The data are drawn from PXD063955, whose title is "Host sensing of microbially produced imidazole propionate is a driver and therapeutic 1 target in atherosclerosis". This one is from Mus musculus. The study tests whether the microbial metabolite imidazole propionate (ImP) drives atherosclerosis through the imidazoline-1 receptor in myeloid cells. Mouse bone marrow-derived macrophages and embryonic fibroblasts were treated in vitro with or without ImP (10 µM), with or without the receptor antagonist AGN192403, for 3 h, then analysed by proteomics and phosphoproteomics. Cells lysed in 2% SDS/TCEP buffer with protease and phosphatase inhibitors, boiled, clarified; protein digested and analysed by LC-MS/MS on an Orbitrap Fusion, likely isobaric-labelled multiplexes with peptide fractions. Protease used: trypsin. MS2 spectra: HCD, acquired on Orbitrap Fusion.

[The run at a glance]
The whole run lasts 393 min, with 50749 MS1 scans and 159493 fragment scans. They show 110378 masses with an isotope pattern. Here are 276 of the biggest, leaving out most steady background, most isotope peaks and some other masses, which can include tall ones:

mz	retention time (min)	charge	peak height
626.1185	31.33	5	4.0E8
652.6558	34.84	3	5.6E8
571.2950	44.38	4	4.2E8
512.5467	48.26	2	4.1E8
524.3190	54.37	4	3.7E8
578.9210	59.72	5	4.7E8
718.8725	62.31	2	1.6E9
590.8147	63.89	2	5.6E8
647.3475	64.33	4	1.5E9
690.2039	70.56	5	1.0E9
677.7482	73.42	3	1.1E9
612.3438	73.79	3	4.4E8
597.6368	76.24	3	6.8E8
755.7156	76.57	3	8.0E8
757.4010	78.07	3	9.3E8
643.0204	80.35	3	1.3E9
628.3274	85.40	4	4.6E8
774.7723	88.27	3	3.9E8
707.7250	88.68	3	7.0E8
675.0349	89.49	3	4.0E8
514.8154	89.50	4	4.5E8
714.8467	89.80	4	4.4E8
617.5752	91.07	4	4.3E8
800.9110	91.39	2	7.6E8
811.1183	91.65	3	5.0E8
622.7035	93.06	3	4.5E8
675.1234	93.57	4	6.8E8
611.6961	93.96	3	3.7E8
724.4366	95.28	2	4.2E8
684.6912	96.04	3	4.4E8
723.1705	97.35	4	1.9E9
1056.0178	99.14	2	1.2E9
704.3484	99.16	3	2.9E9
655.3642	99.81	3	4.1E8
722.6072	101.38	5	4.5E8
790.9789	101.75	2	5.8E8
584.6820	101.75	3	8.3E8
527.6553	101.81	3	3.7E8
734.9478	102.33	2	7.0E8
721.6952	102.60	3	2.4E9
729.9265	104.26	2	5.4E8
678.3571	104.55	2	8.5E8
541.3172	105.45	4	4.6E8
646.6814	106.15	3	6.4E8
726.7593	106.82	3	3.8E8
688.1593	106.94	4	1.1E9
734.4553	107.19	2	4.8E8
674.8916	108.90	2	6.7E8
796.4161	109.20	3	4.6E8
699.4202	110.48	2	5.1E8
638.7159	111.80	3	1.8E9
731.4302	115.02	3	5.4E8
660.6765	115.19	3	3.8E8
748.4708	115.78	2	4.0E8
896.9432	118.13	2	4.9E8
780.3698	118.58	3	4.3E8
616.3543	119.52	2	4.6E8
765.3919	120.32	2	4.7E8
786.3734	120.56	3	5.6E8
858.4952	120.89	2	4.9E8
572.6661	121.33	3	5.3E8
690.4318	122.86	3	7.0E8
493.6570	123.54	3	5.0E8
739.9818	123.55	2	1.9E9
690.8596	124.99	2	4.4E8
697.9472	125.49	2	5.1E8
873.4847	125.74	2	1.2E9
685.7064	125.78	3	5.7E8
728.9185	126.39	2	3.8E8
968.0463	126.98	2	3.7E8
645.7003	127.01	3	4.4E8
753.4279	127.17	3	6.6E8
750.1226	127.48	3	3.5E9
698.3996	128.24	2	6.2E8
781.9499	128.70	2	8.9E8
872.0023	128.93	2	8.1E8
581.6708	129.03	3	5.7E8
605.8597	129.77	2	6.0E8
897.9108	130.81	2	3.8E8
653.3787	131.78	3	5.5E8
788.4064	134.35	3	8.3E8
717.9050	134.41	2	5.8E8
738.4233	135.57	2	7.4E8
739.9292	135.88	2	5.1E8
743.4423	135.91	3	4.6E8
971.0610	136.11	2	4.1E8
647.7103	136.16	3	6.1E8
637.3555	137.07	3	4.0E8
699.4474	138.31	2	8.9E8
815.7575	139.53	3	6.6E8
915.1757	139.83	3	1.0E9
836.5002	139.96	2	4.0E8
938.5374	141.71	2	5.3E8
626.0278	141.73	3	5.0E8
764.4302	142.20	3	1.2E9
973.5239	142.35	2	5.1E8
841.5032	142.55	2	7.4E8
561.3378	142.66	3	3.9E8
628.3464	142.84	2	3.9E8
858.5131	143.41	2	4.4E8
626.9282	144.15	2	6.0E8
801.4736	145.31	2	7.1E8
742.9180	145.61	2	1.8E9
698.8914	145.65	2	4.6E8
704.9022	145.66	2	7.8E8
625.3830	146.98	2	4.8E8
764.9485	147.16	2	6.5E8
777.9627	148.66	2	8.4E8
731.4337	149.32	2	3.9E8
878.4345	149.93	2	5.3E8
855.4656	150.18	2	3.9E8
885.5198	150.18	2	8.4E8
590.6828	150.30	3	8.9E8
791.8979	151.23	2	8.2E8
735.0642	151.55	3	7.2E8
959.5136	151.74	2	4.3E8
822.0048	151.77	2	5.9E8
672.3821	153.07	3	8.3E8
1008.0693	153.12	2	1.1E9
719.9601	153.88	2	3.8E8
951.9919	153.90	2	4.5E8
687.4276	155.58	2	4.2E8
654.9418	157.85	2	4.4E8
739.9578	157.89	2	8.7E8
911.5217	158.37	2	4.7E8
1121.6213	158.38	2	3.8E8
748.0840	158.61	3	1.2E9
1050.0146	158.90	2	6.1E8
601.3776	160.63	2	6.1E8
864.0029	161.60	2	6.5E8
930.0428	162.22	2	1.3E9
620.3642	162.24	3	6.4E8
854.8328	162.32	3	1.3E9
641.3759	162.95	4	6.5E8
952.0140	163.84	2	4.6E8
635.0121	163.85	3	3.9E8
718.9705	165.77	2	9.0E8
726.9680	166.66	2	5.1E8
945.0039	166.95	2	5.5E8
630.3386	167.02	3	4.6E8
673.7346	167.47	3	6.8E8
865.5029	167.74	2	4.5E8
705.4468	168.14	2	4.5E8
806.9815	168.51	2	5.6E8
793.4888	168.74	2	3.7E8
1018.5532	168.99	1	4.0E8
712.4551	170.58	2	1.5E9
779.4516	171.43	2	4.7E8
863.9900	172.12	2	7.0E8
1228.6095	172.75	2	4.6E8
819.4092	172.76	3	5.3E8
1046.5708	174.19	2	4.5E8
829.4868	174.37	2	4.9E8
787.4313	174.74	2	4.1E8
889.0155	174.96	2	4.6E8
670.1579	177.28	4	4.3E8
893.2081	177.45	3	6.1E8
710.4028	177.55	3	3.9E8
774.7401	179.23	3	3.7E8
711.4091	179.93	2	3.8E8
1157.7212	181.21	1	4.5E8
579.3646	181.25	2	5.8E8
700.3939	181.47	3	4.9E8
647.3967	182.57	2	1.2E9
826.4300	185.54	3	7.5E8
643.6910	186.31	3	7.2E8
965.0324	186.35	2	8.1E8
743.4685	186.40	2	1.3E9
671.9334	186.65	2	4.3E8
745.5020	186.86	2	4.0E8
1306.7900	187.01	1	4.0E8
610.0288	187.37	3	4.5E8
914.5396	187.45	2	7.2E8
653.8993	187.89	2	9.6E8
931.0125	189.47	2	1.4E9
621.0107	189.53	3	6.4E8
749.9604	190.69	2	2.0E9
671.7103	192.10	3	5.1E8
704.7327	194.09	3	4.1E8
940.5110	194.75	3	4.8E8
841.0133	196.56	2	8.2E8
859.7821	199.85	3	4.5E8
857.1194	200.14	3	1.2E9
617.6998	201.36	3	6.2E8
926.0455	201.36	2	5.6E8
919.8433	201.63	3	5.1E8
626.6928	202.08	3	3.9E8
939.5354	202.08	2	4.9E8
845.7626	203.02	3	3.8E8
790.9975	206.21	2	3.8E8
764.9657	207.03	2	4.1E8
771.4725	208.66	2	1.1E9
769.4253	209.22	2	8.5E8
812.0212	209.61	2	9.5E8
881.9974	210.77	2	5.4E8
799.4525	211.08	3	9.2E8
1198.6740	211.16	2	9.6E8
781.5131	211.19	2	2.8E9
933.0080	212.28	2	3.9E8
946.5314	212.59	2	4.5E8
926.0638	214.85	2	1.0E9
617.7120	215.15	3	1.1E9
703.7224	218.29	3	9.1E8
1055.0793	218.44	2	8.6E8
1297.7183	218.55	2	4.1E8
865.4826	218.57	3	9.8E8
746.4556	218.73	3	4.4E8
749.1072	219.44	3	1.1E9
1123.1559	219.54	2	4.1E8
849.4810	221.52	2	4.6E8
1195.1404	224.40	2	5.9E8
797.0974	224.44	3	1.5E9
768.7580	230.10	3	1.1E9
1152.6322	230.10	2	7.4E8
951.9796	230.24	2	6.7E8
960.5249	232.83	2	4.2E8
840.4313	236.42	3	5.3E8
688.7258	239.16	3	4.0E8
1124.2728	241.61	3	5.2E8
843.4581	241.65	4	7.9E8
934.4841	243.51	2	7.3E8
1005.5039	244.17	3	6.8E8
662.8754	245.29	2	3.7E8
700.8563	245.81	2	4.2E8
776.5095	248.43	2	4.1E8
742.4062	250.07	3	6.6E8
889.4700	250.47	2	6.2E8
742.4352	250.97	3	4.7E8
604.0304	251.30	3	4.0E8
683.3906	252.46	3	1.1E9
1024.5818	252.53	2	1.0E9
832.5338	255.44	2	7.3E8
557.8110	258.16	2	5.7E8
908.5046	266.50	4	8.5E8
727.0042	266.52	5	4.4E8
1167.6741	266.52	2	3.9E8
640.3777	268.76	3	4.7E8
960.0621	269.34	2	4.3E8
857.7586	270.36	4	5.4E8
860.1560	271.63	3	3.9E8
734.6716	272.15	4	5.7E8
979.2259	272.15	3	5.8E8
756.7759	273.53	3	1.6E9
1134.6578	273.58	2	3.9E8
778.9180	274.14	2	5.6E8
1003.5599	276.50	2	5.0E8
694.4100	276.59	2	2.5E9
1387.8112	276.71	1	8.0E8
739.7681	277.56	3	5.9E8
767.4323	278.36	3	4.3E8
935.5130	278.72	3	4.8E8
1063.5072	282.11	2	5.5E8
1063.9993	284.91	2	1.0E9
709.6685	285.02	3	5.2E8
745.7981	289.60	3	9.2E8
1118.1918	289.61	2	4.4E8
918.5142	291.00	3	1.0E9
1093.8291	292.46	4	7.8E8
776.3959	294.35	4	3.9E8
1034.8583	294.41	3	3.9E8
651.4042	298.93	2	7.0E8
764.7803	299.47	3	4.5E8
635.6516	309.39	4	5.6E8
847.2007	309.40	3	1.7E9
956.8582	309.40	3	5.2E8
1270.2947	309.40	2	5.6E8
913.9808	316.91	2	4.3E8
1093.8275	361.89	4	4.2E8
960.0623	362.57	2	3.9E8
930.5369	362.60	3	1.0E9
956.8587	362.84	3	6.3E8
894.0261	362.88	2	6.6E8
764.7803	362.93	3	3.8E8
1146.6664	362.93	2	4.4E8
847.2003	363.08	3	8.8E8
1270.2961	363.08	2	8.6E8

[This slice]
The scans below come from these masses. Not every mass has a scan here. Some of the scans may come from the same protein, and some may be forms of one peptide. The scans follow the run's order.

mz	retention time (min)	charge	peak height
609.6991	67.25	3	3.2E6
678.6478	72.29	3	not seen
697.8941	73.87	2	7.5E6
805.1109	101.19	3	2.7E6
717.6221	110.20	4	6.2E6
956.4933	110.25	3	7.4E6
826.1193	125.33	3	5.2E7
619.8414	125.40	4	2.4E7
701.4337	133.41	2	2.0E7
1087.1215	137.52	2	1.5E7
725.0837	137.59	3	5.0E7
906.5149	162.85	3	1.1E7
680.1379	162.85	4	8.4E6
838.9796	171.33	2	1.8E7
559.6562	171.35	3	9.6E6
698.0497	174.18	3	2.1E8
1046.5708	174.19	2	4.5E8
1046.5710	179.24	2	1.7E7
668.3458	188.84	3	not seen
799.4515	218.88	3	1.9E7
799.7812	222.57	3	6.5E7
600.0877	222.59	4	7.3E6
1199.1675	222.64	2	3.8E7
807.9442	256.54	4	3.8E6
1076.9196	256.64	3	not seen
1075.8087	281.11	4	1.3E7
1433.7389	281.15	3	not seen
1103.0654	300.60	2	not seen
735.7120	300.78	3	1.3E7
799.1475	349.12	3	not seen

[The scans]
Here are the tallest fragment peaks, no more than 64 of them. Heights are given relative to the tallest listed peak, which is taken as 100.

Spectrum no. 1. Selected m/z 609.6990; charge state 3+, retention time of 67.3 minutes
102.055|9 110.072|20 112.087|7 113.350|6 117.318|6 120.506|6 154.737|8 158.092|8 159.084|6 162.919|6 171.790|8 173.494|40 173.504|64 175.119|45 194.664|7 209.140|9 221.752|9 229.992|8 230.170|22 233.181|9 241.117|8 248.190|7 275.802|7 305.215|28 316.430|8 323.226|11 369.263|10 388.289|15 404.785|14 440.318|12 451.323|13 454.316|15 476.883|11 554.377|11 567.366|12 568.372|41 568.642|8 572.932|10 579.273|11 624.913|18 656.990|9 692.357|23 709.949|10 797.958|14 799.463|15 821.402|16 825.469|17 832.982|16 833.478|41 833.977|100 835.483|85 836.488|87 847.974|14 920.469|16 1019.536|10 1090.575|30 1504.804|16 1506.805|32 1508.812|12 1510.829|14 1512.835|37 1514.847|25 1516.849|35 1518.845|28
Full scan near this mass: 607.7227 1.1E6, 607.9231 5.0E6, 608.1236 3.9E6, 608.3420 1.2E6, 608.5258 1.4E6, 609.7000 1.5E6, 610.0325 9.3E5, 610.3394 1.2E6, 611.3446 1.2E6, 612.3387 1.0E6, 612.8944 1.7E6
Fragment matches:
  175.119 y(1) +R
  579.273 y(5)
  692.357 y(6) +I
  821.402 y(7) +E
  920.469 y(8) +V
  1019.536 y(9) +V
  1090.575 y(10) +A
  369.263 b(1)^2 +[+304.2071]-K[+304.2071]
  404.785 b(2)^2 +A
  454.316 b(3)^2 +V
  568.372 b(5)^2 +VE
  624.913 b(6)^2 +I
  158.092 y(1)-NH3
  709.949 b(8)-H2O^2
  102.055 imm E
  112.087 imm R-NH3
  305.215 intact tag
Peptide call: [+304.2071]-K[+304.2071]AVVEISTSER (0.99)
Protein: Inner centromere protein (Incenp, Q9WU62)

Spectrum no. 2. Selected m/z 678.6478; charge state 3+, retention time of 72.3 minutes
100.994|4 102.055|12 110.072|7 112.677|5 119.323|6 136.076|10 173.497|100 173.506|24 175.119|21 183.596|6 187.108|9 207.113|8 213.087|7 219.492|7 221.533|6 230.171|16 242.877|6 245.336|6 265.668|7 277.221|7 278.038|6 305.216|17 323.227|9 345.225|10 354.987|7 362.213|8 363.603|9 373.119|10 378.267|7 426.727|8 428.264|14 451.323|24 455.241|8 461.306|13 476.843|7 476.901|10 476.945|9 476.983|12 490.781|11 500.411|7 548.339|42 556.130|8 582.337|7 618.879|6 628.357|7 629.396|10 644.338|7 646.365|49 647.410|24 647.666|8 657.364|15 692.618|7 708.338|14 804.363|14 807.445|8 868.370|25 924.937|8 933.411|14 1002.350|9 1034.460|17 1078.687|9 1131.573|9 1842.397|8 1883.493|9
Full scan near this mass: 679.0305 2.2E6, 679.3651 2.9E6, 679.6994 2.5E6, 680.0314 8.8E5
Fragment matches:
  175.119 y(1) +R
  345.225 y(3) +GL
  708.338 y(6) +TDM[+15.9949]
  868.370 y(7) +C[+57.0215]
  461.306 b(2) +[+304.2071]-GV
  548.339 b(3) +S
  647.410 b(4) +V
  807.445 b(5) +C[+57.0215]
  428.264 y(4)-CH4SO
  644.338 y(6)-CH4SO
  933.411 y(8)-CH4SO
  1034.460 y(9)-CH4SO
  629.396 b(4)-H2O
  102.055 imm E
  305.216 intact tag
Peptide call: [+304.2071]-GVSVC[+57.0215]ETEC[+57.0215]TDM[+15.9949]GLR (0.99)
Protein: Mitochondrial amidoxime reducing component 2 (Mtarc2, Q922Q1)

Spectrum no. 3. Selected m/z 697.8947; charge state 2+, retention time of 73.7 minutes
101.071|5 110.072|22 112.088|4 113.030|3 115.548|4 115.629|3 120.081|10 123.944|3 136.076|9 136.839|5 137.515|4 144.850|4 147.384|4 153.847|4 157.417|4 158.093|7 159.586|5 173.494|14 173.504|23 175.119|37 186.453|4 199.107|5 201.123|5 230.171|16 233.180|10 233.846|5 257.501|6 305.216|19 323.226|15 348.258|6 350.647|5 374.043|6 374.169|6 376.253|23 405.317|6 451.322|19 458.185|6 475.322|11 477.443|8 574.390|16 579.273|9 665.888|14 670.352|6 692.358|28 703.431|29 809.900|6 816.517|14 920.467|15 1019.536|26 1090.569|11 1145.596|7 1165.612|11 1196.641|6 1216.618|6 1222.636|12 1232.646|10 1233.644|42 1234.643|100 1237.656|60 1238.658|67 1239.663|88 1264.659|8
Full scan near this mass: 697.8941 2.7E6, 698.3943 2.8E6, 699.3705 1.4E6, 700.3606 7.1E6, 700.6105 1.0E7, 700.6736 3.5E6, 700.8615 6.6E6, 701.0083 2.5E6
Compared with scan 1, the neutral mass is about 432.30 Da lighter. Recurring here: scan 1's y(1), y(5), y(6), y(8) and y(9).
Fragment matches:
  175.119 y(1) +R
  579.273 y(5)
  692.358 y(6) +I
  920.467 y(8) +VE
  1019.536 y(9) +V
  376.253 b(1) +[+304.2071]-A
  475.322 b(2) +V
  574.390 b(3) +V
  703.431 b(4) +E
  816.517 b(5) +I
  158.093 y(1)-NH3
  374.169 y(3)-NH3
  348.258 a(1)
  112.088 imm R-NH3
  305.216 intact tag
Peptide call: [+304.2071]-AVVEISTSER (0.99)
Protein: Inner centromere protein (Incenp, Q9WU62)

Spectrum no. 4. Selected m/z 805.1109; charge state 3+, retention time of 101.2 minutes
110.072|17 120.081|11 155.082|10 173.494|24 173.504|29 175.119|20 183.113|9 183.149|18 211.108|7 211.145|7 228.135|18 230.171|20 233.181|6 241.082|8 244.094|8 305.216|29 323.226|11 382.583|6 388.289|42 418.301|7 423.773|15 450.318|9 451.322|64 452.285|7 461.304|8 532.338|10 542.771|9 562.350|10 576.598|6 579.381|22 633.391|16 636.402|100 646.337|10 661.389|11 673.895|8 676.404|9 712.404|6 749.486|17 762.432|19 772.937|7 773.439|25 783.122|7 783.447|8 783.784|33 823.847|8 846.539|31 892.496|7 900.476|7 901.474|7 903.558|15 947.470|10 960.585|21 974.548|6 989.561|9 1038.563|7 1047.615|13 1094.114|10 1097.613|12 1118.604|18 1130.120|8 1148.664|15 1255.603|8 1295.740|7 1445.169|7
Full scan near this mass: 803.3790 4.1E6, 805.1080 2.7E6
Fragment matches:
  451.322 y(1) +K[+304.2071]
  579.381 y(2) +Q
  636.402 y(3) +G
  749.486 y(4) +L
  846.539 y(5) +P
  423.773 y(5)^2
  903.558 y(6) +G
  452.285 y(6)^2
  960.585 y(7) +G
  1047.615 y(8) +S
  1148.664 y(9) +T
  1295.740 y(10) +F
  228.135 b(2) +LN
  989.561 b(6)
  1118.604 b(7) +E
  562.350 y(2)-NH3
  211.108 b(2)-NH3
  155.082 internal GP
  183.149 internal PL-CO
  211.145 internal PL
  244.094 internal NE
  633.391 internal EAK[+304.2071]
  762.432 internal EAK[+304.2071]E
  120.081 imm F
  305.216 intact tag
Peptide call: LNEAK[+304.2071]EEFTSGGPLGQK[+304.2071] (0.99)
Protein: Platelet-activating factor acetylhydrolase IB subunit beta (Pafah1b1, P63005)

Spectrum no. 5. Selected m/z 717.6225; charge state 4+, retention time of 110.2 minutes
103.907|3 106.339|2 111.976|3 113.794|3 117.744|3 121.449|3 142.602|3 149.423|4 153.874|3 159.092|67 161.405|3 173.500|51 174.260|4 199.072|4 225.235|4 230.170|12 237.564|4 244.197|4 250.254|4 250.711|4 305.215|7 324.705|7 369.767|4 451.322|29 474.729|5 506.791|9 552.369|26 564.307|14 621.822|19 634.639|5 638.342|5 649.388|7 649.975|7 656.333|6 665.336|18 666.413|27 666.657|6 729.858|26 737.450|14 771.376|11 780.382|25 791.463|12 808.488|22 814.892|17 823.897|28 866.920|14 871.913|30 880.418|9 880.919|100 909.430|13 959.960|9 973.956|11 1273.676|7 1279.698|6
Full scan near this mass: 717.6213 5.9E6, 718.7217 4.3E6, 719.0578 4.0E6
Fragment matches:
  451.322 y(1) +K[+304.2071]
  552.369 y(2) +T
  666.413 y(3) +N
  737.450 y(4) +A
  808.488 y(5) +A
  506.791 b(3)^2 +[+304.2071]-K[+304.2071]C[+57.0215]D
  564.307 b(4)^2 +D
  621.822 b(5)^2 +D
  665.336 b(6)^2 +S
  729.858 b(7)^2 +E
  780.382 b(8)^2 +T
  823.897 b(9)^2 +S
  880.919 b(10)^2 +N
  973.956 b(11)^2 +W
  649.388 y(3)-NH3
  324.705 y(3)-H2O^2
  791.463 y(5)-NH3
  656.333 b(6)-H2O^2
  771.376 b(8)-H2O^2
  814.892 b(9)-H2O^2
  871.913 b(10)-H2O^2
  159.092 imm W
  305.215 intact tag
Peptide call: [+304.2071]-K[+304.2071]C[+57.0215]DDDSETSNWIAANTK[+304.2071] (0.99)
Protein: E3 ubiquitin-protein ligase ARIH1 (Arih1, Q9Z1K5)

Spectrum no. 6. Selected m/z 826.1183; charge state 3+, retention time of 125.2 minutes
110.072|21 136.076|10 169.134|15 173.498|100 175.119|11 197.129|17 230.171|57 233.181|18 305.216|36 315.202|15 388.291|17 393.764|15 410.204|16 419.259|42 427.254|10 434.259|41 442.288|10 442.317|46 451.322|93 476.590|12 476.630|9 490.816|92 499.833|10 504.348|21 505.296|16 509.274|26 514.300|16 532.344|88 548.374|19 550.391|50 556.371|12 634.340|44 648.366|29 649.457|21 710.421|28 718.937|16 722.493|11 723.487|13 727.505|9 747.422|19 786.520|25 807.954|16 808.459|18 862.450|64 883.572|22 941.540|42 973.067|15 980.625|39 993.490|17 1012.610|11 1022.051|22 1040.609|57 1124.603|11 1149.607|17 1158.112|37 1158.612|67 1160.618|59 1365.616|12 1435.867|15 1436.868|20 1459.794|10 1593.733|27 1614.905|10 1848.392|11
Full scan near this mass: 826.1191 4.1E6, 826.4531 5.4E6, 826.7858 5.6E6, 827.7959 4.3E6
Fragment matches:
  451.322 y(1) +K[+304.2071]
  442.317 y(2)^2 +K[+304.2071]
  499.833 y(3)^2 +D
  556.371 y(4)^2 +L
  1614.905 y(8)
  807.954 y(8)^2
  1022.051 y(12)^2
  434.259 b(1) +[+304.2071]-E
  505.296 b(2) +A
  634.340 b(3) +E
  747.422 b(4) +L
  862.450 b(5) +D
  993.490 b(6) +M
  1365.616 b(9) +NEE
  1593.733 b(11) +LD
  305.216 intact tag
  808.459 y(8)^2+i
Peptide call: [+304.2071]-EAELDMNEELDK[+304.2071]K[+304.2071] (0.99)
Protein: Platelet-activating factor acetylhydrolase IB subunit beta (Pafah1b1, P63005)
Apparently also in the isolation window: [+304.2071]-NLPPSGAVPVTGTPPHVVK[+304.2071], charge 3, m/z 825.83; its peaks: b(2) 532.344, y(2) 550.391, y(3) 649.457, y(4) 786.520, y(5) 883.572, b(7) 941.540, y(6) 980.625, b(8) 1040.609, y(11) 1435.867

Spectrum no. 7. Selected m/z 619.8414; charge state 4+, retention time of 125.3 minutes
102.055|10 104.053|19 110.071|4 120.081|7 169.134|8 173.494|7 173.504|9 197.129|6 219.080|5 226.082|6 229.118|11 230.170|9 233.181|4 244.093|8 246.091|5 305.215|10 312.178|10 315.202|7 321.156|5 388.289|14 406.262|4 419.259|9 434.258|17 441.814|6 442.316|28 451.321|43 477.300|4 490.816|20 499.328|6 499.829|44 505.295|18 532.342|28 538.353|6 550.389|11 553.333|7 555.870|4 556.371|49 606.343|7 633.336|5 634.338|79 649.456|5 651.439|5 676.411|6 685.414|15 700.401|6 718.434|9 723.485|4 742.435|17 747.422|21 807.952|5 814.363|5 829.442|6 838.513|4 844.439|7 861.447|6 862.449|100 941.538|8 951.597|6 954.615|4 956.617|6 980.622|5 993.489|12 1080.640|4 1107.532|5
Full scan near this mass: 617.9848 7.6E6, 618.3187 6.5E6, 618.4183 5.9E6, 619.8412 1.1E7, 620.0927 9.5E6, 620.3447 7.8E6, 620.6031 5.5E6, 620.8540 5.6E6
Same neutral mass as scan 6, in a different charge state and at about the same time. The peaks in common include scan 6's b(4), b(5), b(6), y(1), y(2)^2, y(3)^2, y(4)^2 and y(8)^2.
Fragment matches:
  451.321 y(1) +K[+304.2071]
  442.316 y(2)^2 +K[+304.2071]
  499.829 y(3)^2 +D
  556.371 y(4)^2 +L
  685.414 y(6)^2 +EE
  742.435 y(7)^2 +N
  807.952 y(8)^2 +M
  434.258 b(1) +[+304.2071]-E
  505.295 b(2) +A
  634.338 b(3) +E
  747.422 b(4) +L
  862.449 b(5) +D
  993.489 b(6) +M
  1107.532 b(7) +N
  676.411 y(6)-H2O^2
  844.439 b(5)-H2O
  406.262 a(1)
  477.300 a(2)
  606.343 a(3)
  226.082 internal NE-H2O
  229.118 internal LD
  244.093 internal NE
  246.091 internal MN
  102.055 imm E
  104.053 imm M
  305.215 intact tag
Peptide call: [+304.2071]-EAELDMNEELDK[+304.2071]K[+304.2071] (0.99)
Protein: Platelet-activating factor acetylhydrolase IB subunit beta (Pafah1b1, P63005)

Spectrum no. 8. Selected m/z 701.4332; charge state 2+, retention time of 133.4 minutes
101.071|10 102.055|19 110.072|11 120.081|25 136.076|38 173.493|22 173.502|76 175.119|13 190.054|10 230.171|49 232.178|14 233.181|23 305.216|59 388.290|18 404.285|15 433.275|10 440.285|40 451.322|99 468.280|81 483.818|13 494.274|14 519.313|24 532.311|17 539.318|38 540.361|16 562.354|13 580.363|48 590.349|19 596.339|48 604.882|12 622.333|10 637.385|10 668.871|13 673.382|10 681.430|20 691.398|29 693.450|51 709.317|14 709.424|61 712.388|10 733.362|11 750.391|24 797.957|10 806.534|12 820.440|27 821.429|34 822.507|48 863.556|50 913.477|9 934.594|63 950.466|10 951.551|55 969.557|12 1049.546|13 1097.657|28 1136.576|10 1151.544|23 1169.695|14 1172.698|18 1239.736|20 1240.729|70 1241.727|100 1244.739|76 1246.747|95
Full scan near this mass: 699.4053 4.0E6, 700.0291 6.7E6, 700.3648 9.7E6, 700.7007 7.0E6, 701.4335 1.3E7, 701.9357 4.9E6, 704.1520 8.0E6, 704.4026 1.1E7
Fragment matches:
  451.322 y(1) +K[+304.2071]
  580.363 y(2) +E
  693.450 y(3) +L
  806.534 y(4) +L
  863.556 y(5) +G
  934.594 y(6) +A
  468.280 b(1) +[+304.2071]-Y
  539.318 b(2) +A
  596.339 b(3) +G
  709.424 b(4) +L
  822.507 b(5) +L
  951.551 b(6) +E
  562.354 y(2)-H2O
  440.285 a(1)
  681.430 a(4)
  102.055 imm E
  136.076 imm Y
  305.216 intact tag
Peptide call: [+304.2071]-YAGLLEK[+304.2071] (0.99)
Protein: Platelet-activating factor acetylhydrolase IB subunit beta (Pafah1b1, P63005)

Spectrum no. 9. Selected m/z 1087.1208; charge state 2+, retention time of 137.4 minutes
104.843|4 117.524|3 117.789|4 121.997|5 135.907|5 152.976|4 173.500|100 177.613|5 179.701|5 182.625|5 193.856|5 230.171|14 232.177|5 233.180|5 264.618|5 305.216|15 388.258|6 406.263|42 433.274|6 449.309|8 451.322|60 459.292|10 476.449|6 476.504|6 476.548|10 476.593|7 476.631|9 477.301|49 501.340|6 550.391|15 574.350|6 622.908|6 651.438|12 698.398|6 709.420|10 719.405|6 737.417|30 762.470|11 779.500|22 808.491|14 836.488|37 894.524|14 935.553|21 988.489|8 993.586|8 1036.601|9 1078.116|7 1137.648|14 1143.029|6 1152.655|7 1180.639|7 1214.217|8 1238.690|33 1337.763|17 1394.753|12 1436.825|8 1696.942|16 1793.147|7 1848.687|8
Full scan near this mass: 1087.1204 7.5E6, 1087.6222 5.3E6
Fragment matches:
  451.322 y(1) +K[+304.2071]
  550.391 y(2) +V
  651.438 y(3) +T
  779.500 y(4) +Q
  894.524 y(5) +D
  993.586 y(6) +V
  1137.648 y(8) +GS
  1238.690 y(9) +T
  1337.763 y(10) +V
  1436.825 y(11) +V
  1696.942 y(13) +PY
  406.263 b(1) +[+304.2071]-T
  477.301 b(2) +A
  574.350 b(3) +P
  737.417 b(4) +Y
  836.488 b(5) +V
  935.553 b(6) +V
  1036.601 b(7) +T
  1394.753 b(11)
  762.470 y(4)-NH3
  459.292 b(2)-H2O
  719.405 b(4)-H2O
  449.309 a(2)
  709.420 a(4)
  808.491 a(5)
  1078.116 p-H2O^2
  305.216 intact tag
Peptide call: [+304.2071]-TAPYVVTGSVDQTVK[+304.2071] (0.99)
Protein: Platelet-activating factor acetylhydrolase IB subunit beta (Pafah1b1, P63005)

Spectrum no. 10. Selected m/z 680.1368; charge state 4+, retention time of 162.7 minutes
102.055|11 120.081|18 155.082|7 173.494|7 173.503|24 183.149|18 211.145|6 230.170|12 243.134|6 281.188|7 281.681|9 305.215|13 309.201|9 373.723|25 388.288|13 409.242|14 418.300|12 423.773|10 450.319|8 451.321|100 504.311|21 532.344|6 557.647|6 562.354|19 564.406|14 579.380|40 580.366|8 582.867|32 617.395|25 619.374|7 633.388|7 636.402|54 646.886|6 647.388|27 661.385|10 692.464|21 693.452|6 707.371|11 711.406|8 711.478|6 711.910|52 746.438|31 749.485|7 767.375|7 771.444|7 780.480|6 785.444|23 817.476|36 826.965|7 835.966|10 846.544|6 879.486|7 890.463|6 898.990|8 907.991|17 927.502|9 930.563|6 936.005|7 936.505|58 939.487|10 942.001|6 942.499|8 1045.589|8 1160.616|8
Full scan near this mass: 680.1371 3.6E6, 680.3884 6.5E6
Compared with scan 4, the neutral mass is about 304.21 Da heavier. Shared peaks include scan 4's y(1), y(2), y(3), y(4), y(5) and y(5)^2. Shifted by that mass: scan 4's b(2) to 532.344.
Fragment matches:
  451.321 y(1) +K[+304.2071]
  579.380 y(2) +Q
  636.402 y(3) +G
  749.485 y(4) +L
  846.544 y(5) +P
  423.773 y(5)^2
  418.300 b(1) +[+304.2071]-L
  532.344 b(2) +N
  661.385 b(3) +E
  582.867 b(5)^2 +AK[+304.2071]
  647.388 b(6)^2 +E
  711.910 b(7)^2 +E
  785.444 b(8)^2 +F
  835.966 b(9)^2 +T
  879.486 b(10)^2 +S
  907.991 b(11)^2 +G
  936.505 b(12)^2 +G
  562.354 y(2)-NH3
  281.681 y(2)-NH3^2
  619.374 y(3)-NH3
  826.965 b(9)-H2O^2
  898.990 b(11)-H2O^2
  927.502 b(12)-H2O^2
  633.388 a(3)
  155.082 internal GP
  183.149 internal PL-CO
  211.145 internal PL
  102.055 imm E
  120.081 imm F
  305.215 intact tag
Peptide call: [+304.2071]-LNEAK[+304.2071]EEFTSGGPLGQK[+304.2071] (0.99)
Protein: Platelet-activating factor acetylhydrolase IB subunit beta (Pafah1b1, P63005)

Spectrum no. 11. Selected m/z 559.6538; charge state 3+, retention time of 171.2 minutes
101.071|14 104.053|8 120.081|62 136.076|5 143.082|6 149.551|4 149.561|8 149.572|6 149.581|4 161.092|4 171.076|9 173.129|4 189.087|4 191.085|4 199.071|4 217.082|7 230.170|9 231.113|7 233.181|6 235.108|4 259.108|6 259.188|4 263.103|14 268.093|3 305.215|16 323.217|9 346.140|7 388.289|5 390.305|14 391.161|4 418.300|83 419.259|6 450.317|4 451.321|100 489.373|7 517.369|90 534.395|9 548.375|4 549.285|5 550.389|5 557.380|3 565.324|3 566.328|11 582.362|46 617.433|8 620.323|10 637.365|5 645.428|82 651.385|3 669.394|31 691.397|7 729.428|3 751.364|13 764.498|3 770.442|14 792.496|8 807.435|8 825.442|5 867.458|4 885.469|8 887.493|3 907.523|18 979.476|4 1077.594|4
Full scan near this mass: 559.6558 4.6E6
Fragment matches:
  451.321 y(1) +K[+304.2071]
  582.362 y(2) +M
  669.394 y(3) +S
  770.442 y(4) +T
  885.469 y(5) +D
  418.300 b(1) +[+304.2071]-L
  517.369 b(2) +V
  645.428 b(3) +Q
  792.496 b(4) +F
  907.523 b(5) +D
  651.385 y(3)-H2O
  867.458 y(5)-H2O
  1077.594 b(7)-H2O
  390.305 a(1)
  489.373 a(2)
  617.433 a(3)
  764.498 a(4)
  161.092 internal TS-CO
  171.076 internal TS-H2O
  189.087 internal TS
  199.071 internal DT-H2O
  217.082 internal DT
  235.108 internal FD-CO
  263.103 internal FD
  391.161 internal QFD
  101.071 imm Q
  104.053 imm M
  120.081 imm F
  305.215 intact tag
Peptide call: [+304.2071]-LVQFDTSMK[+304.2071] (0.99)
Protein: Mitochondrial amidoxime reducing component 2 (Mtarc2, Q922Q1)

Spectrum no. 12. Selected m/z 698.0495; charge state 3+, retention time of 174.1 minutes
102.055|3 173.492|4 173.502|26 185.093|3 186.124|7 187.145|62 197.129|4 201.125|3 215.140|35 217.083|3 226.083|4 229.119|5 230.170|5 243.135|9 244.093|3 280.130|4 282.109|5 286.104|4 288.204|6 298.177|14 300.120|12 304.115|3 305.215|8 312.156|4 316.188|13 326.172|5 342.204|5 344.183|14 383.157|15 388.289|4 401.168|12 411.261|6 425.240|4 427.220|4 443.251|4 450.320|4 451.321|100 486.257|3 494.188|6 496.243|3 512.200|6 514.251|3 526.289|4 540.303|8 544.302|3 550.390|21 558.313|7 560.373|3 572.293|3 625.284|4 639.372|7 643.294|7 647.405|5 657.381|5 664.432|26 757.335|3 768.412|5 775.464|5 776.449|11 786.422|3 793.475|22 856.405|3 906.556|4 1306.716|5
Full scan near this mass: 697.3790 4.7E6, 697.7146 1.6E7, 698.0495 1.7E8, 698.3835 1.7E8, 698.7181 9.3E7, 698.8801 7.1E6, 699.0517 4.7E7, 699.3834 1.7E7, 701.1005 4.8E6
Fragment matches:
  451.321 y(1) +K[+304.2071]
  550.390 y(2) +V
  664.432 y(3) +N
  793.475 y(4) +E
  906.556 y(5) +I
  1306.716 y(9)
  215.140 b(2) +TI
  316.188 b(3) +T
  558.313 b(5) +LE
  657.381 b(6) +V
  786.422 b(7) +E
  647.405 y(3)-NH3
  775.464 y(4)-H2O
  776.449 y(4)-NH3
  197.129 b(2)-H2O
  298.177 b(3)-H2O
  411.261 b(4)-H2O
  540.303 b(5)-H2O
  639.372 b(6)-H2O
  768.412 b(7)-H2O
  187.145 a(2)
  185.093 internal PS
  201.125 internal EV-CO
  217.083 internal DT
  226.083 internal EN-H2O
  229.119 internal EV
  243.135 internal LE
  244.093 internal EN
  282.109 internal PSD-H2O
  286.104 internal SDT-H2O
  300.120 internal PSD
  304.115 internal SDT
  326.172 internal VEP
  342.204 internal LEV
  344.183 internal TLE
  401.168 internal PSDT
  443.251 internal TLEV
  514.251 internal PSDTI
  643.294 internal PSDTIE
  102.055 imm E
  305.215 intact tag
Peptide call: TITLEVEPSDTIENVK[+304.2071] (0.99)
Protein: Ubiquitin-ribosomal protein eS31 fusion protein (Rps27a, P62983) (or a close relative)

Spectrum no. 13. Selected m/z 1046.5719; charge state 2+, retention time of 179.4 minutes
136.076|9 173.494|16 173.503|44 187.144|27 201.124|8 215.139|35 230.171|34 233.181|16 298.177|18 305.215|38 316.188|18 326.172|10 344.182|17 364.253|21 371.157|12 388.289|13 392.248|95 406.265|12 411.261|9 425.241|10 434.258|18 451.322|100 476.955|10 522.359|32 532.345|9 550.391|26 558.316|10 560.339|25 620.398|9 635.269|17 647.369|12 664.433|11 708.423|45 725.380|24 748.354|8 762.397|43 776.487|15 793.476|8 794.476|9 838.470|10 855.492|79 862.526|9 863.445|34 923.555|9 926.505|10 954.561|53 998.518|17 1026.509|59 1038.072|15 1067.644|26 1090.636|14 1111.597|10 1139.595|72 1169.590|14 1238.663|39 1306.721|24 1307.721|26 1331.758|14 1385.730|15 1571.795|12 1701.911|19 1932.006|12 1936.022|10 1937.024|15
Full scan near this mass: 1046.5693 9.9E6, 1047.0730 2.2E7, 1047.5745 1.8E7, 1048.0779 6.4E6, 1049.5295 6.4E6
Same neutral mass as scan 12, at another charge, but 5 min later. The peaks in common include that scan's b(2), b(3), b(5), y(1), y(2), y(3), y(4) and y(9).
Fragment matches:
  451.322 y(1) +K[+304.2071]
  550.391 y(2) +V
  664.433 y(3) +N
  793.476 y(4) +E
  1306.721 y(9)
  215.139 b(2) +TI
  316.188 b(3) +T
  558.316 b(5) +LE
  298.177 b(3)-H2O
  411.261 b(4)-H2O
  187.144 a(2)
  326.172 internal VEP
  344.182 internal TLE
  305.215 intact tag
  1307.721 y(9)+i
Peptide call: TITLEVEPSDTIENVK[+304.2071] (0.99)
Protein: Ubiquitin-ribosomal protein eS31 fusion protein (Rps27a, P62983) (or a close relative)

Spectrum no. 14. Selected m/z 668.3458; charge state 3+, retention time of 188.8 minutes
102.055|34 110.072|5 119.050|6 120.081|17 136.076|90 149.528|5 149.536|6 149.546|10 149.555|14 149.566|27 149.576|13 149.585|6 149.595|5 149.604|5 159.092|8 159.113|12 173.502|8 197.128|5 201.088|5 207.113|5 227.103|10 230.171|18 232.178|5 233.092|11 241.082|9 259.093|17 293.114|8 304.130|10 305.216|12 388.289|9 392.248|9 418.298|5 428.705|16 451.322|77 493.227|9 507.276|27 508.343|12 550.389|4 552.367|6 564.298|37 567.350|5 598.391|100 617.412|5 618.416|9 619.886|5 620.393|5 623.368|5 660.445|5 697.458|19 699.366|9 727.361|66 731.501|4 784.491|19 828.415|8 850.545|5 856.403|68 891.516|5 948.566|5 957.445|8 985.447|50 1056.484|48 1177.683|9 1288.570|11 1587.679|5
Fragment matches:
  451.322 y(1) +K[+304.2071]
  598.391 y(2) +F
  697.458 y(3) +V
  784.491 y(4) +S
  392.248 b(1) +[+304.2071]-S
  507.276 b(2) +N[+0.9840]
  564.298 b(3) +G
  727.361 b(4) +Y
  856.403 b(5) +E
  985.447 b(6) +E
  1056.484 b(7) +A
  1288.570 b(9)-H2O
  699.366 a(4)
  957.445 a(6)
  201.088 internal EA
  241.082 internal EE-H2O
  259.093 internal EE
  293.114 internal YE
  102.055 imm E
  120.081 imm F
  136.076 imm Y
  305.216 intact tag
Peptide call: [+304.2071]-SN[+0.9840]GYEEAYSVFK[+304.2071] (0.99)
Protein: Platelet-activating factor acetylhydrolase IB subunit beta (Pafah1b1, P63005)

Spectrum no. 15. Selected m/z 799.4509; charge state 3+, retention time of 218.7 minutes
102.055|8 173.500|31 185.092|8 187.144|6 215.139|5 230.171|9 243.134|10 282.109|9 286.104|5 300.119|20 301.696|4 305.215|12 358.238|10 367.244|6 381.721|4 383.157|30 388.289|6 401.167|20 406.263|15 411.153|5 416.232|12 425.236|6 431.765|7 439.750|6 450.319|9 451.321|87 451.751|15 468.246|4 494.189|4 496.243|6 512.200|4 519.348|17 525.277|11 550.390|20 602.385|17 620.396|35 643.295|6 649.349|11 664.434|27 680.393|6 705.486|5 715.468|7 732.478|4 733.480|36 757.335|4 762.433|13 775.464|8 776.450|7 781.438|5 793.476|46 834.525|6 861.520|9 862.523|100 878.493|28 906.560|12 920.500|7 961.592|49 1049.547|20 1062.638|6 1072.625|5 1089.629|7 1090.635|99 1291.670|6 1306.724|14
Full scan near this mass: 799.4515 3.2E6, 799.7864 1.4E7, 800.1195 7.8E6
Relative to scan 13, the neutral mass is about 304.20 Da heavier. Recurring here: that scan's y(1), y(2), y(3), y(4) and y(9). Moved by the same mass: scan 13's b(2) to 519.348, b(3) to 620.396, b(5) to 862.523.
Fragment matches:
  451.321 y(1) +K[+304.2071]
  550.390 y(2) +V
  664.434 y(3) +N
  793.476 y(4) +E
  906.560 y(5) +I
  1306.724 y(9)
  406.263 b(1) +[+304.2071]-T
  519.348 b(2) +I
  620.396 b(3) +T
  733.480 b(4) +L
  862.523 b(5) +E
  961.592 b(6) +V
  1090.635 b(7) +E
  775.464 y(4)-H2O
  776.450 y(4)-NH3
  602.385 b(3)-H2O
  715.468 b(4)-H2O
  1072.625 b(7)-H2O
  705.486 a(4)
  834.525 a(5)
  1062.638 a(7)
  185.092 internal PS
  187.144 internal IT-CO
  215.139 internal IT
  243.134 internal LE
  282.109 internal PSD-H2O
  300.119 internal PSD
  401.167 internal PSDT
  643.295 internal PSDTIE
  102.055 imm E
  305.215 intact tag
Peptide call: [+304.2071]-TITLEVEPSDTIENVK[+304.2071] (0.99)
Protein: Ubiquitin-ribosomal protein eS31 fusion protein (Rps27a, P62983) (or a close relative)
Apparently also in the isolation window: [+304.2071]-ESQISAEIELLPTNDK[+304.2071], charge 3, m/z 799.11; its peaks: b(3) 649.349, y(3) 680.393, b(4) 762.433, y(4) 781.438, y(5) 878.493, b(6) 920.500, b(7) 1049.547, b(9) 1291.670

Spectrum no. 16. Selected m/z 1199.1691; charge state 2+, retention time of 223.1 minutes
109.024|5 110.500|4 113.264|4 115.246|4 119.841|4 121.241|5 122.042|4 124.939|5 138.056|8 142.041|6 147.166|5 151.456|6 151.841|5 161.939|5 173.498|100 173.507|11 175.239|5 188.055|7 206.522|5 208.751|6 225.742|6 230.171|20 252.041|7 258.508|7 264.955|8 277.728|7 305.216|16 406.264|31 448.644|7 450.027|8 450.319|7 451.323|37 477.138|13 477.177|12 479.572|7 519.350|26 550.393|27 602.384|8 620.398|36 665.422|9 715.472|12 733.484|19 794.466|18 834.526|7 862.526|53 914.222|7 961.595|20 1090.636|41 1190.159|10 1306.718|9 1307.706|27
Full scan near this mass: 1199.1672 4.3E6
Compared with scan 15, the neutral mass is about 0.99 Da heavier. Shared peaks include scan 15's b(2), b(3), b(4), b(5), b(6), b(7), y(1) and y(2). Shifted by that mass: that scan's y(3) to 665.422, y(4) to 794.466, y(9) to 1307.706.
Fragment matches:
  451.323 y(1) +K[+304.2071]
  550.393 y(2) +V
  665.422 y(3) +N[+0.9840]
  794.466 y(4) +E
  1307.706 y(9)
  406.264 b(1) +[+304.2071]-T
  519.350 b(2) +I
  620.398 b(3) +T
  733.484 b(4) +L
  862.526 b(5) +E
  961.595 b(6) +V
  1090.636 b(7) +E
  602.384 b(3)-H2O
  715.472 b(4)-H2O
  834.526 a(5)
  1190.159 p-H2O^2
  305.216 intact tag
Peptide call: [+304.2071]-TITLEVEPSDTIEN[+0.9840]VK[+304.2071] (0.99)
Protein: Ubiquitin-ribosomal protein eS31 fusion protein (Rps27a, P62983) (or a close relative)

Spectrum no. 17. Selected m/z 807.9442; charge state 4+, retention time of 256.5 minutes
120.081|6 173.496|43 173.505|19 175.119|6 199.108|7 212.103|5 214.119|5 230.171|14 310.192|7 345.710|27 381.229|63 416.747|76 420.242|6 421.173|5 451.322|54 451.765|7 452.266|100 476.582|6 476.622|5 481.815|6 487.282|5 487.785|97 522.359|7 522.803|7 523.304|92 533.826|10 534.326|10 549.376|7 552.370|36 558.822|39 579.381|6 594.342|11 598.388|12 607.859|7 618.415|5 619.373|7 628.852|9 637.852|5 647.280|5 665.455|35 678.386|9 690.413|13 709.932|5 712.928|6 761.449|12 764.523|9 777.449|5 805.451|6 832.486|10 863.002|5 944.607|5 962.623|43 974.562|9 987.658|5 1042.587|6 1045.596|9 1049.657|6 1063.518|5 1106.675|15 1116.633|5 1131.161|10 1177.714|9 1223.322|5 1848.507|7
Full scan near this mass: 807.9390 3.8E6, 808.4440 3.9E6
Fragment matches:
  451.322 y(1) +K[+304.2071]
  552.370 y(2) +T
  665.455 y(3) +L
  764.523 y(4) +V
  962.623 y(6) +PT
  481.815 y(6)^2
  1049.657 y(7) +S
  1106.675 y(8) +G
  1177.714 y(9) +A
  619.373 b(4)
  690.413 b(5) +A
  761.449 b(6) +A
  832.486 b(7) +A
  974.562 b(9) +AA
  1045.596 b(10) +A
  1116.633 b(11) +A
  944.607 y(6)-H2O
  214.119 internal AAA
Peptide call: [+304.2071]-ATAAAAAAAAAASVASASSSSTAGSPTVLTK[+304.2071] (0.99)
Protein: Inner centromere protein (Incenp, Q9WU62)

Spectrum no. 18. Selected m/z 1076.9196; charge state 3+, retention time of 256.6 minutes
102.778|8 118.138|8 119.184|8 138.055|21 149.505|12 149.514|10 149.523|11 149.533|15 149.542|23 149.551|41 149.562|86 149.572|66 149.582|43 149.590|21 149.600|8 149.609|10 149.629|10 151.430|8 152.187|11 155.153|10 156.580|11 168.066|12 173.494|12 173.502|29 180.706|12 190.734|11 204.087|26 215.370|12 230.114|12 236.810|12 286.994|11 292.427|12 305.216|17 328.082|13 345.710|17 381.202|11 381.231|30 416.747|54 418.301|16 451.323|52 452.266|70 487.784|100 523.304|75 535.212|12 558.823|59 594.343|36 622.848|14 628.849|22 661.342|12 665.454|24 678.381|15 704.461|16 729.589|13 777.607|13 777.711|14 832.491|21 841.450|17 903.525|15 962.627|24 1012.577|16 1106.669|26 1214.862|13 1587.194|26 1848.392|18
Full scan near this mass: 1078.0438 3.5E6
The same neutral mass as scan 17, in a different charge state and at about the same time. Shared peaks include scan 17's b(7), y(1), y(3), y(6) and y(8).
Fragment matches:
  451.323 y(1) +K[+304.2071]
  665.454 y(3) +LT
  962.627 y(6) +PTV
  1106.669 y(8) +GS
  832.491 b(7)
  903.525 b(8) +A
  305.216 intact tag
Peptide call: [+304.2071]-ATAAAAAAAAAASVASASSSSTAGSPTVLTK[+304.2071] (0.60)
Protein: Inner centromere protein (Incenp, Q9WU62), if the peptide is right

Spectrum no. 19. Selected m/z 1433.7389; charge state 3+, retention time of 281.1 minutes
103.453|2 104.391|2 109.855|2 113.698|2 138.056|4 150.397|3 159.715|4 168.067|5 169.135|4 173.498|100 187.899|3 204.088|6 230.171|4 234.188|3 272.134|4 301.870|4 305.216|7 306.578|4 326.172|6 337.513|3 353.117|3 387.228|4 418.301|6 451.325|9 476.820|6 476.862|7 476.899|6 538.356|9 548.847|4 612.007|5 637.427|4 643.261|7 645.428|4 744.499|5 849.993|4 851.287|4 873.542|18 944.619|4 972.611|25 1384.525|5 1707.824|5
Fragment matches:
  451.325 y(1) +K[+304.2071]
  538.356 y(2) +S
  637.427 y(3) +V
  1707.824 y(12)
  418.301 b(1) +[+304.2071]-L
  645.428 b(3) +LN
  744.499 b(4) +V
  873.542 b(5) +E
  972.611 b(6) +V
  944.619 a(6)
  326.172 internal EVP
  305.216 intact tag
Peptide call: [+304.2071]-LLNVEVPQNVGLEQEPVEVAEPEEAEEEQEVSK[+304.2071] picked at isotope +1 (0.70); or [+304.2071]-LLNVEVPQN[+0.9840]VGLEQEPVEVAEPEEAEEEQEVSK[+304.2071] (0.10)
Protein: Inner centromere protein (Incenp, Q9WU62), if the peptide is right

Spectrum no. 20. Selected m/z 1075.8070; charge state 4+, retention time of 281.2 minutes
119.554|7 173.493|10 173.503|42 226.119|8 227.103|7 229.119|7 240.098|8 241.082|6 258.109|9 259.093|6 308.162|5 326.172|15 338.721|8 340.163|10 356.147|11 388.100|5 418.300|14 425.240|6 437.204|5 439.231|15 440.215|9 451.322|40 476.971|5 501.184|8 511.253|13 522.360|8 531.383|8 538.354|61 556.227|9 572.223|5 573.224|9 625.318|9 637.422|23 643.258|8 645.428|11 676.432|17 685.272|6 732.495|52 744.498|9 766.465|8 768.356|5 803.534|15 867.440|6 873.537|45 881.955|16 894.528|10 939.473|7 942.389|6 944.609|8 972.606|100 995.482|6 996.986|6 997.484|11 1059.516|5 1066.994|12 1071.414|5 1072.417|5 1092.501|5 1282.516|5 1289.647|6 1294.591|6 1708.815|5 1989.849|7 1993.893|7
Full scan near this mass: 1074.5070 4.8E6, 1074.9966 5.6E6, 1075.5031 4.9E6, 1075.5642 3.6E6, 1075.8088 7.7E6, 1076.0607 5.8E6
Fragment matches:
  451.322 y(1) +K[+304.2071]
  538.354 y(2) +S
  637.422 y(3) +V
  766.465 y(4) +E
  894.528 y(5) +Q
  418.300 b(1) +[+304.2071]-L
  531.383 b(2) +L
  645.428 b(3) +N
  744.498 b(4) +V
  873.537 b(5) +E
  972.606 b(6) +V
  995.482 y(15)-NH3^2
  1059.516 y(16)-H2O^2
  944.609 a(6)
  226.119 internal PQ
  227.103 internal EP
  229.119 internal VE
  240.098 internal EQ-H2O
  241.082 internal EE-H2O
  258.109 internal EQ
  259.093 internal EE
  308.162 internal EVP-H2O
  326.172 internal EVP
  340.163 internal PQN
  356.147 internal EPE
  425.240 internal VEVP
  439.231 internal VPQN
  556.227 internal PEEAE
  625.318 internal PVEVAE
  685.272 internal PEEAEE
Peptide call: [+304.2071]-LLNVEVPQNVGLEQEPVEVAEPEEAEEEQEVSK[+304.2071] picked at isotope +2 (0.70); or [+304.2071]-LLNVEVPQN[+0.9840]VGLEQEPVEVAEPEEAEEEQEVSK[+304.2071] picked at isotope +1 (0.15)
Protein: Inner centromere protein (Incenp, Q9WU62)

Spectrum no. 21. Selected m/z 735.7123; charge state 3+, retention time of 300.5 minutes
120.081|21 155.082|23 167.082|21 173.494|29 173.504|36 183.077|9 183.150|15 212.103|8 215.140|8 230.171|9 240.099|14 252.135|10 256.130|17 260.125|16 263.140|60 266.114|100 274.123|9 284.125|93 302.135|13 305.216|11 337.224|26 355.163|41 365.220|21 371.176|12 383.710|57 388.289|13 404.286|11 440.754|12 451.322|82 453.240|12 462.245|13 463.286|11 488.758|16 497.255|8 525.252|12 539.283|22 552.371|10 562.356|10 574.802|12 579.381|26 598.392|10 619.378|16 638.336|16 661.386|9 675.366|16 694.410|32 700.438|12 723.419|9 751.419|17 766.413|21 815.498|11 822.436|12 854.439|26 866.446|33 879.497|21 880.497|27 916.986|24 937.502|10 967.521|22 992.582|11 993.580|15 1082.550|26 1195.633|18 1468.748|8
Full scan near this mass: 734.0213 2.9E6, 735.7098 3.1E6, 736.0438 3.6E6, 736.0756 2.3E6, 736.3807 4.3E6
Fragment matches:
  451.322 y(1) +K[+304.2071]
  579.381 y(2) +Q
  694.410 y(3) +D
  854.439 y(4) +C[+57.0215]
  967.521 y(5) +L
  1082.550 y(6) +D
  1195.633 y(7) +L
  1468.748 y(9) +C[+57.0215]L
  916.986 y(13)^2
  302.135 b(3) +[+42.0106]-GTT
  562.356 y(2)-NH3
  183.077 b(2)-H2O
  284.125 b(3)-H2O
  355.163 b(4)-H2O
  252.135 internal PGP
  365.220 internal PGPI
  371.176 internal PIC[+57.0215]
  525.252 internal PGPIC[+57.0215]
  638.336 internal PGPIC[+57.0215]L
  305.216 intact tag
Peptide call: [+42.0106]-GTTAPGPIC[+57.0215]LLDLC[+57.0215]DQK[+304.2071] (0.99)
Protein: Inner centromere protein (Incenp, Q9WU62)

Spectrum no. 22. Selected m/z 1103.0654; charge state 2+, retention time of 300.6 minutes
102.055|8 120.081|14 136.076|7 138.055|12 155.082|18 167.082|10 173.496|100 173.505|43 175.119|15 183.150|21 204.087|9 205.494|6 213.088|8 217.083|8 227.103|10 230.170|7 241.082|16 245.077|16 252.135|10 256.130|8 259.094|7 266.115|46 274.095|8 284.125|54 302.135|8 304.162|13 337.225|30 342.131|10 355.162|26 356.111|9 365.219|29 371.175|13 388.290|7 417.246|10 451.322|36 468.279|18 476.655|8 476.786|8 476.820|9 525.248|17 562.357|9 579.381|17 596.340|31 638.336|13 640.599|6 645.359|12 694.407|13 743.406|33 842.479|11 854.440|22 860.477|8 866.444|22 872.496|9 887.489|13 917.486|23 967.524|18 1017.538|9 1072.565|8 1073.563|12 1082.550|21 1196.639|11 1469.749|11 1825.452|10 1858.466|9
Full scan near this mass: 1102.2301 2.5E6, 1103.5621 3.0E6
Same neutral mass as scan 21, in a different charge state and at about the same time. Recurring here: that scan's b(3), y(1), y(2), y(3), y(4), y(5) and y(6).
Fragment matches:
  451.322 y(1) +K[+304.2071]
  579.381 y(2) +Q
  694.407 y(3) +D
  854.440 y(4) +C[+57.0215]
  967.524 y(5) +L
  1082.550 y(6) +D
  302.135 b(3) +[+42.0106]-GTT
  562.357 y(2)-NH3
  284.125 b(3)-H2O
  355.162 b(4)-H2O
  252.135 internal PGP
  365.219 internal PGPI
  371.175 internal PIC[+57.0215]
  525.248 internal PGPIC[+57.0215]
  638.336 internal PGPIC[+57.0215]L
Peptide call: [+42.0106]-GTTAPGPIC[+57.0215]LLDLC[+57.0215]DQK[+304.2071] (0.90)
Protein: Inner centromere protein (Incenp, Q9WU62)
Apparently also in the isolation window: [+304.2071]-YQFVTEPEDEEDEEDEEEEEDDEDLEELEVLER, charge 4, m/z 1102.71; its peaks: y(1) 175.119, y(2) 304.162, y(3) 417.246, b(2) 596.340, y(5) 645.359, b(3) 743.406, b(4) 842.479, y(7) 887.489, b(6) 1072.565

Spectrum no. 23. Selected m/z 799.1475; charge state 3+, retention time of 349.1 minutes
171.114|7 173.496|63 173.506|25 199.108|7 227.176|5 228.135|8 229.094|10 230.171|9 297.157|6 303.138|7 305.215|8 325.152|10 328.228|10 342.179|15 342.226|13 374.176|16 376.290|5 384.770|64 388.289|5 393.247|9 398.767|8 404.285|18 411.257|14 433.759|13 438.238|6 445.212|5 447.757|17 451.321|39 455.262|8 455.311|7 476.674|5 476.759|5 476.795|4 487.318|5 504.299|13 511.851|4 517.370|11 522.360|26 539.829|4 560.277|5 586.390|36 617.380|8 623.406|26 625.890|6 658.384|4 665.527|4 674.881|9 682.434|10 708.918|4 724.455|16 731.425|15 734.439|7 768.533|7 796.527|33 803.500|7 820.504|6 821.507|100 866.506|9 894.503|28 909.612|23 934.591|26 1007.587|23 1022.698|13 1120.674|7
Fragment matches:
  451.321 y(1) +K[+304.2071]
  522.360 y(2) +A
  623.406 y(3) +T
  724.455 y(4) +T
  821.507 y(5) +P
  411.257 y(5)^2
  934.591 y(6) +L
  404.285 b(1) +[+304.2071]-V
  517.370 b(2) +L
  894.503 b(5) +S[+79.9663]PI
  1007.587 b(6) +L
  1120.674 b(7) +L
  803.500 y(5)-H2O
  586.390 b(3)-H3PO4
  796.527 b(5)-H3PO4
  909.612 b(6)-H3PO4
  1022.698 b(7)-H3PO4
  376.290 a(1)
  866.506 a(5)
  171.114 internal PT-CO
  199.108 internal PT
  227.176 internal IL
  228.135 internal LN
  229.094 internal NN
  342.179 internal LNN
  455.262 internal LLNN
  305.215 intact tag
Peptide call: [+304.2071]-VLS[+79.9663]PILLNNILPTTAK[+304.2071] (0.99)
Protein: Inner centromere protein (Incenp, Q9WU62)

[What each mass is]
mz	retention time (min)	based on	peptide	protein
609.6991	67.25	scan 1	[+304.2071]-K[+304.2071]AVVEISTSER	Incenp
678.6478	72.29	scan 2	[+304.2071]-GVSVC[+57.0215]ETEC[+57.0215]TDM[+15.9949]GLR	Mtarc2
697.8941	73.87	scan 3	[+304.2071]-AVVEISTSER	Incenp
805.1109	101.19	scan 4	LNEAK[+304.2071]EEFTSGGPLGQK[+304.2071]	Pafah1b1
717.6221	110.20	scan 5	[+304.2071]-K[+304.2071]C[+57.0215]DDDSETSNWIAANTK[+304.2071]	Arih1
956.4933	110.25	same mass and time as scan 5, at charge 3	[+304.2071]-K[+304.2071]C[+57.0215]DDDSETSNWIAANTK[+304.2071]	Arih1
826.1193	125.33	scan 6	[+304.2071]-EAELDMNEELDK[+304.2071]K[+304.2071]	Pafah1b1
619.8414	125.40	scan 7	[+304.2071]-EAELDMNEELDK[+304.2071]K[+304.2071]	Pafah1b1
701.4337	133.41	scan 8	[+304.2071]-YAGLLEK[+304.2071]	Pafah1b1
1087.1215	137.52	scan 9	[+304.2071]-TAPYVVTGSVDQTVK[+304.2071]	Pafah1b1
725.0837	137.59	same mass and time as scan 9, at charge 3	[+304.2071]-TAPYVVTGSVDQTVK[+304.2071]	Pafah1b1
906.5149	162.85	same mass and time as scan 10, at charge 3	[+304.2071]-LNEAK[+304.2071]EEFTSGGPLGQK[+304.2071]	Pafah1b1
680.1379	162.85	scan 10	[+304.2071]-LNEAK[+304.2071]EEFTSGGPLGQK[+304.2071]	Pafah1b1
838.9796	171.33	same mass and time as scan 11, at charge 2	[+304.2071]-LVQFDTSMK[+304.2071]	Mtarc2
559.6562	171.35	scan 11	[+304.2071]-LVQFDTSMK[+304.2071]	Mtarc2
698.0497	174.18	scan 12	TITLEVEPSDTIENVK[+304.2071]	Rps27a (or a close relative)
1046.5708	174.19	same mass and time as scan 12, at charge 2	TITLEVEPSDTIENVK[+304.2071]	Rps27a (or a close relative)
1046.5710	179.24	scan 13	TITLEVEPSDTIENVK[+304.2071]	Rps27a (or a close relative)
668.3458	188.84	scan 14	[+304.2071]-SN[+0.9840]GYEEAYSVFK[+304.2071]	Pafah1b1
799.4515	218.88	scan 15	[+304.2071]-TITLEVEPSDTIENVK[+304.2071]	Rps27a (or a close relative)
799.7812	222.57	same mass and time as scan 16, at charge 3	[+304.2071]-TITLEVEPSDTIEN[+0.9840]VK[+304.2071]	Rps27a (or a close relative)
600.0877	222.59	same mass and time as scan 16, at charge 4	[+304.2071]-TITLEVEPSDTIEN[+0.9840]VK[+304.2071]	Rps27a (or a close relative)
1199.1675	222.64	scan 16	[+304.2071]-TITLEVEPSDTIEN[+0.9840]VK[+304.2071]	Rps27a (or a close relative)
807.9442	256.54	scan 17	[+304.2071]-ATAAAAAAAAAASVASASSSSTAGSPTVLTK[+304.2071]	Incenp
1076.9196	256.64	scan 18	[+304.2071]-ATAAAAAAAAAASVASASSSSTAGSPTVLTK[+304.2071] (uncertain)	Incenp, if the peptide is right
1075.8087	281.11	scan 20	[+304.2071]-LLNVEVPQNVGLEQEPVEVAEPEEAEEEQEVSK[+304.2071] picked at isotope +2 (uncertain)	Incenp
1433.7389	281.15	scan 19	[+304.2071]-LLNVEVPQNVGLEQEPVEVAEPEEAEEEQEVSK[+304.2071] picked at isotope +1 (uncertain)	Incenp, if the peptide is right
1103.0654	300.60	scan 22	[+42.0106]-GTTAPGPIC[+57.0215]LLDLC[+57.0215]DQK[+304.2071]	Incenp
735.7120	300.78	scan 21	[+42.0106]-GTTAPGPIC[+57.0215]LLDLC[+57.0215]DQK[+304.2071]	Incenp
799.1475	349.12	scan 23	[+304.2071]-VLS[+79.9663]PILLNNILPTTAK[+304.2071]	Incenp

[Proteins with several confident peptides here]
- Scans 1, 3, 17, 20, 21, 22 and 23: 6 peptides of Inner centromere protein (Incenp, Q9WU62). These scans cover residues 2-18, 123-164, 257-272 and 338-370 of its 880 residues. Scans 18 and 19 may belong here too.
- Scans 2 and 11: 2 peptides of Mitochondrial amidoxime reducing component 2 (Mtarc2, Q922Q1). These scans cover residues 70-84 and 179-187 of its 338 residues.
- Scans 4, 6, 7, 8, 9, 10 and 14: 5 peptides of Platelet-activating factor acetylhydrolase IB subunit beta (Pafah1b1, P63005). These scans cover residues 21-32, 34-53, 72-88 and 391-405 of its 410 residues.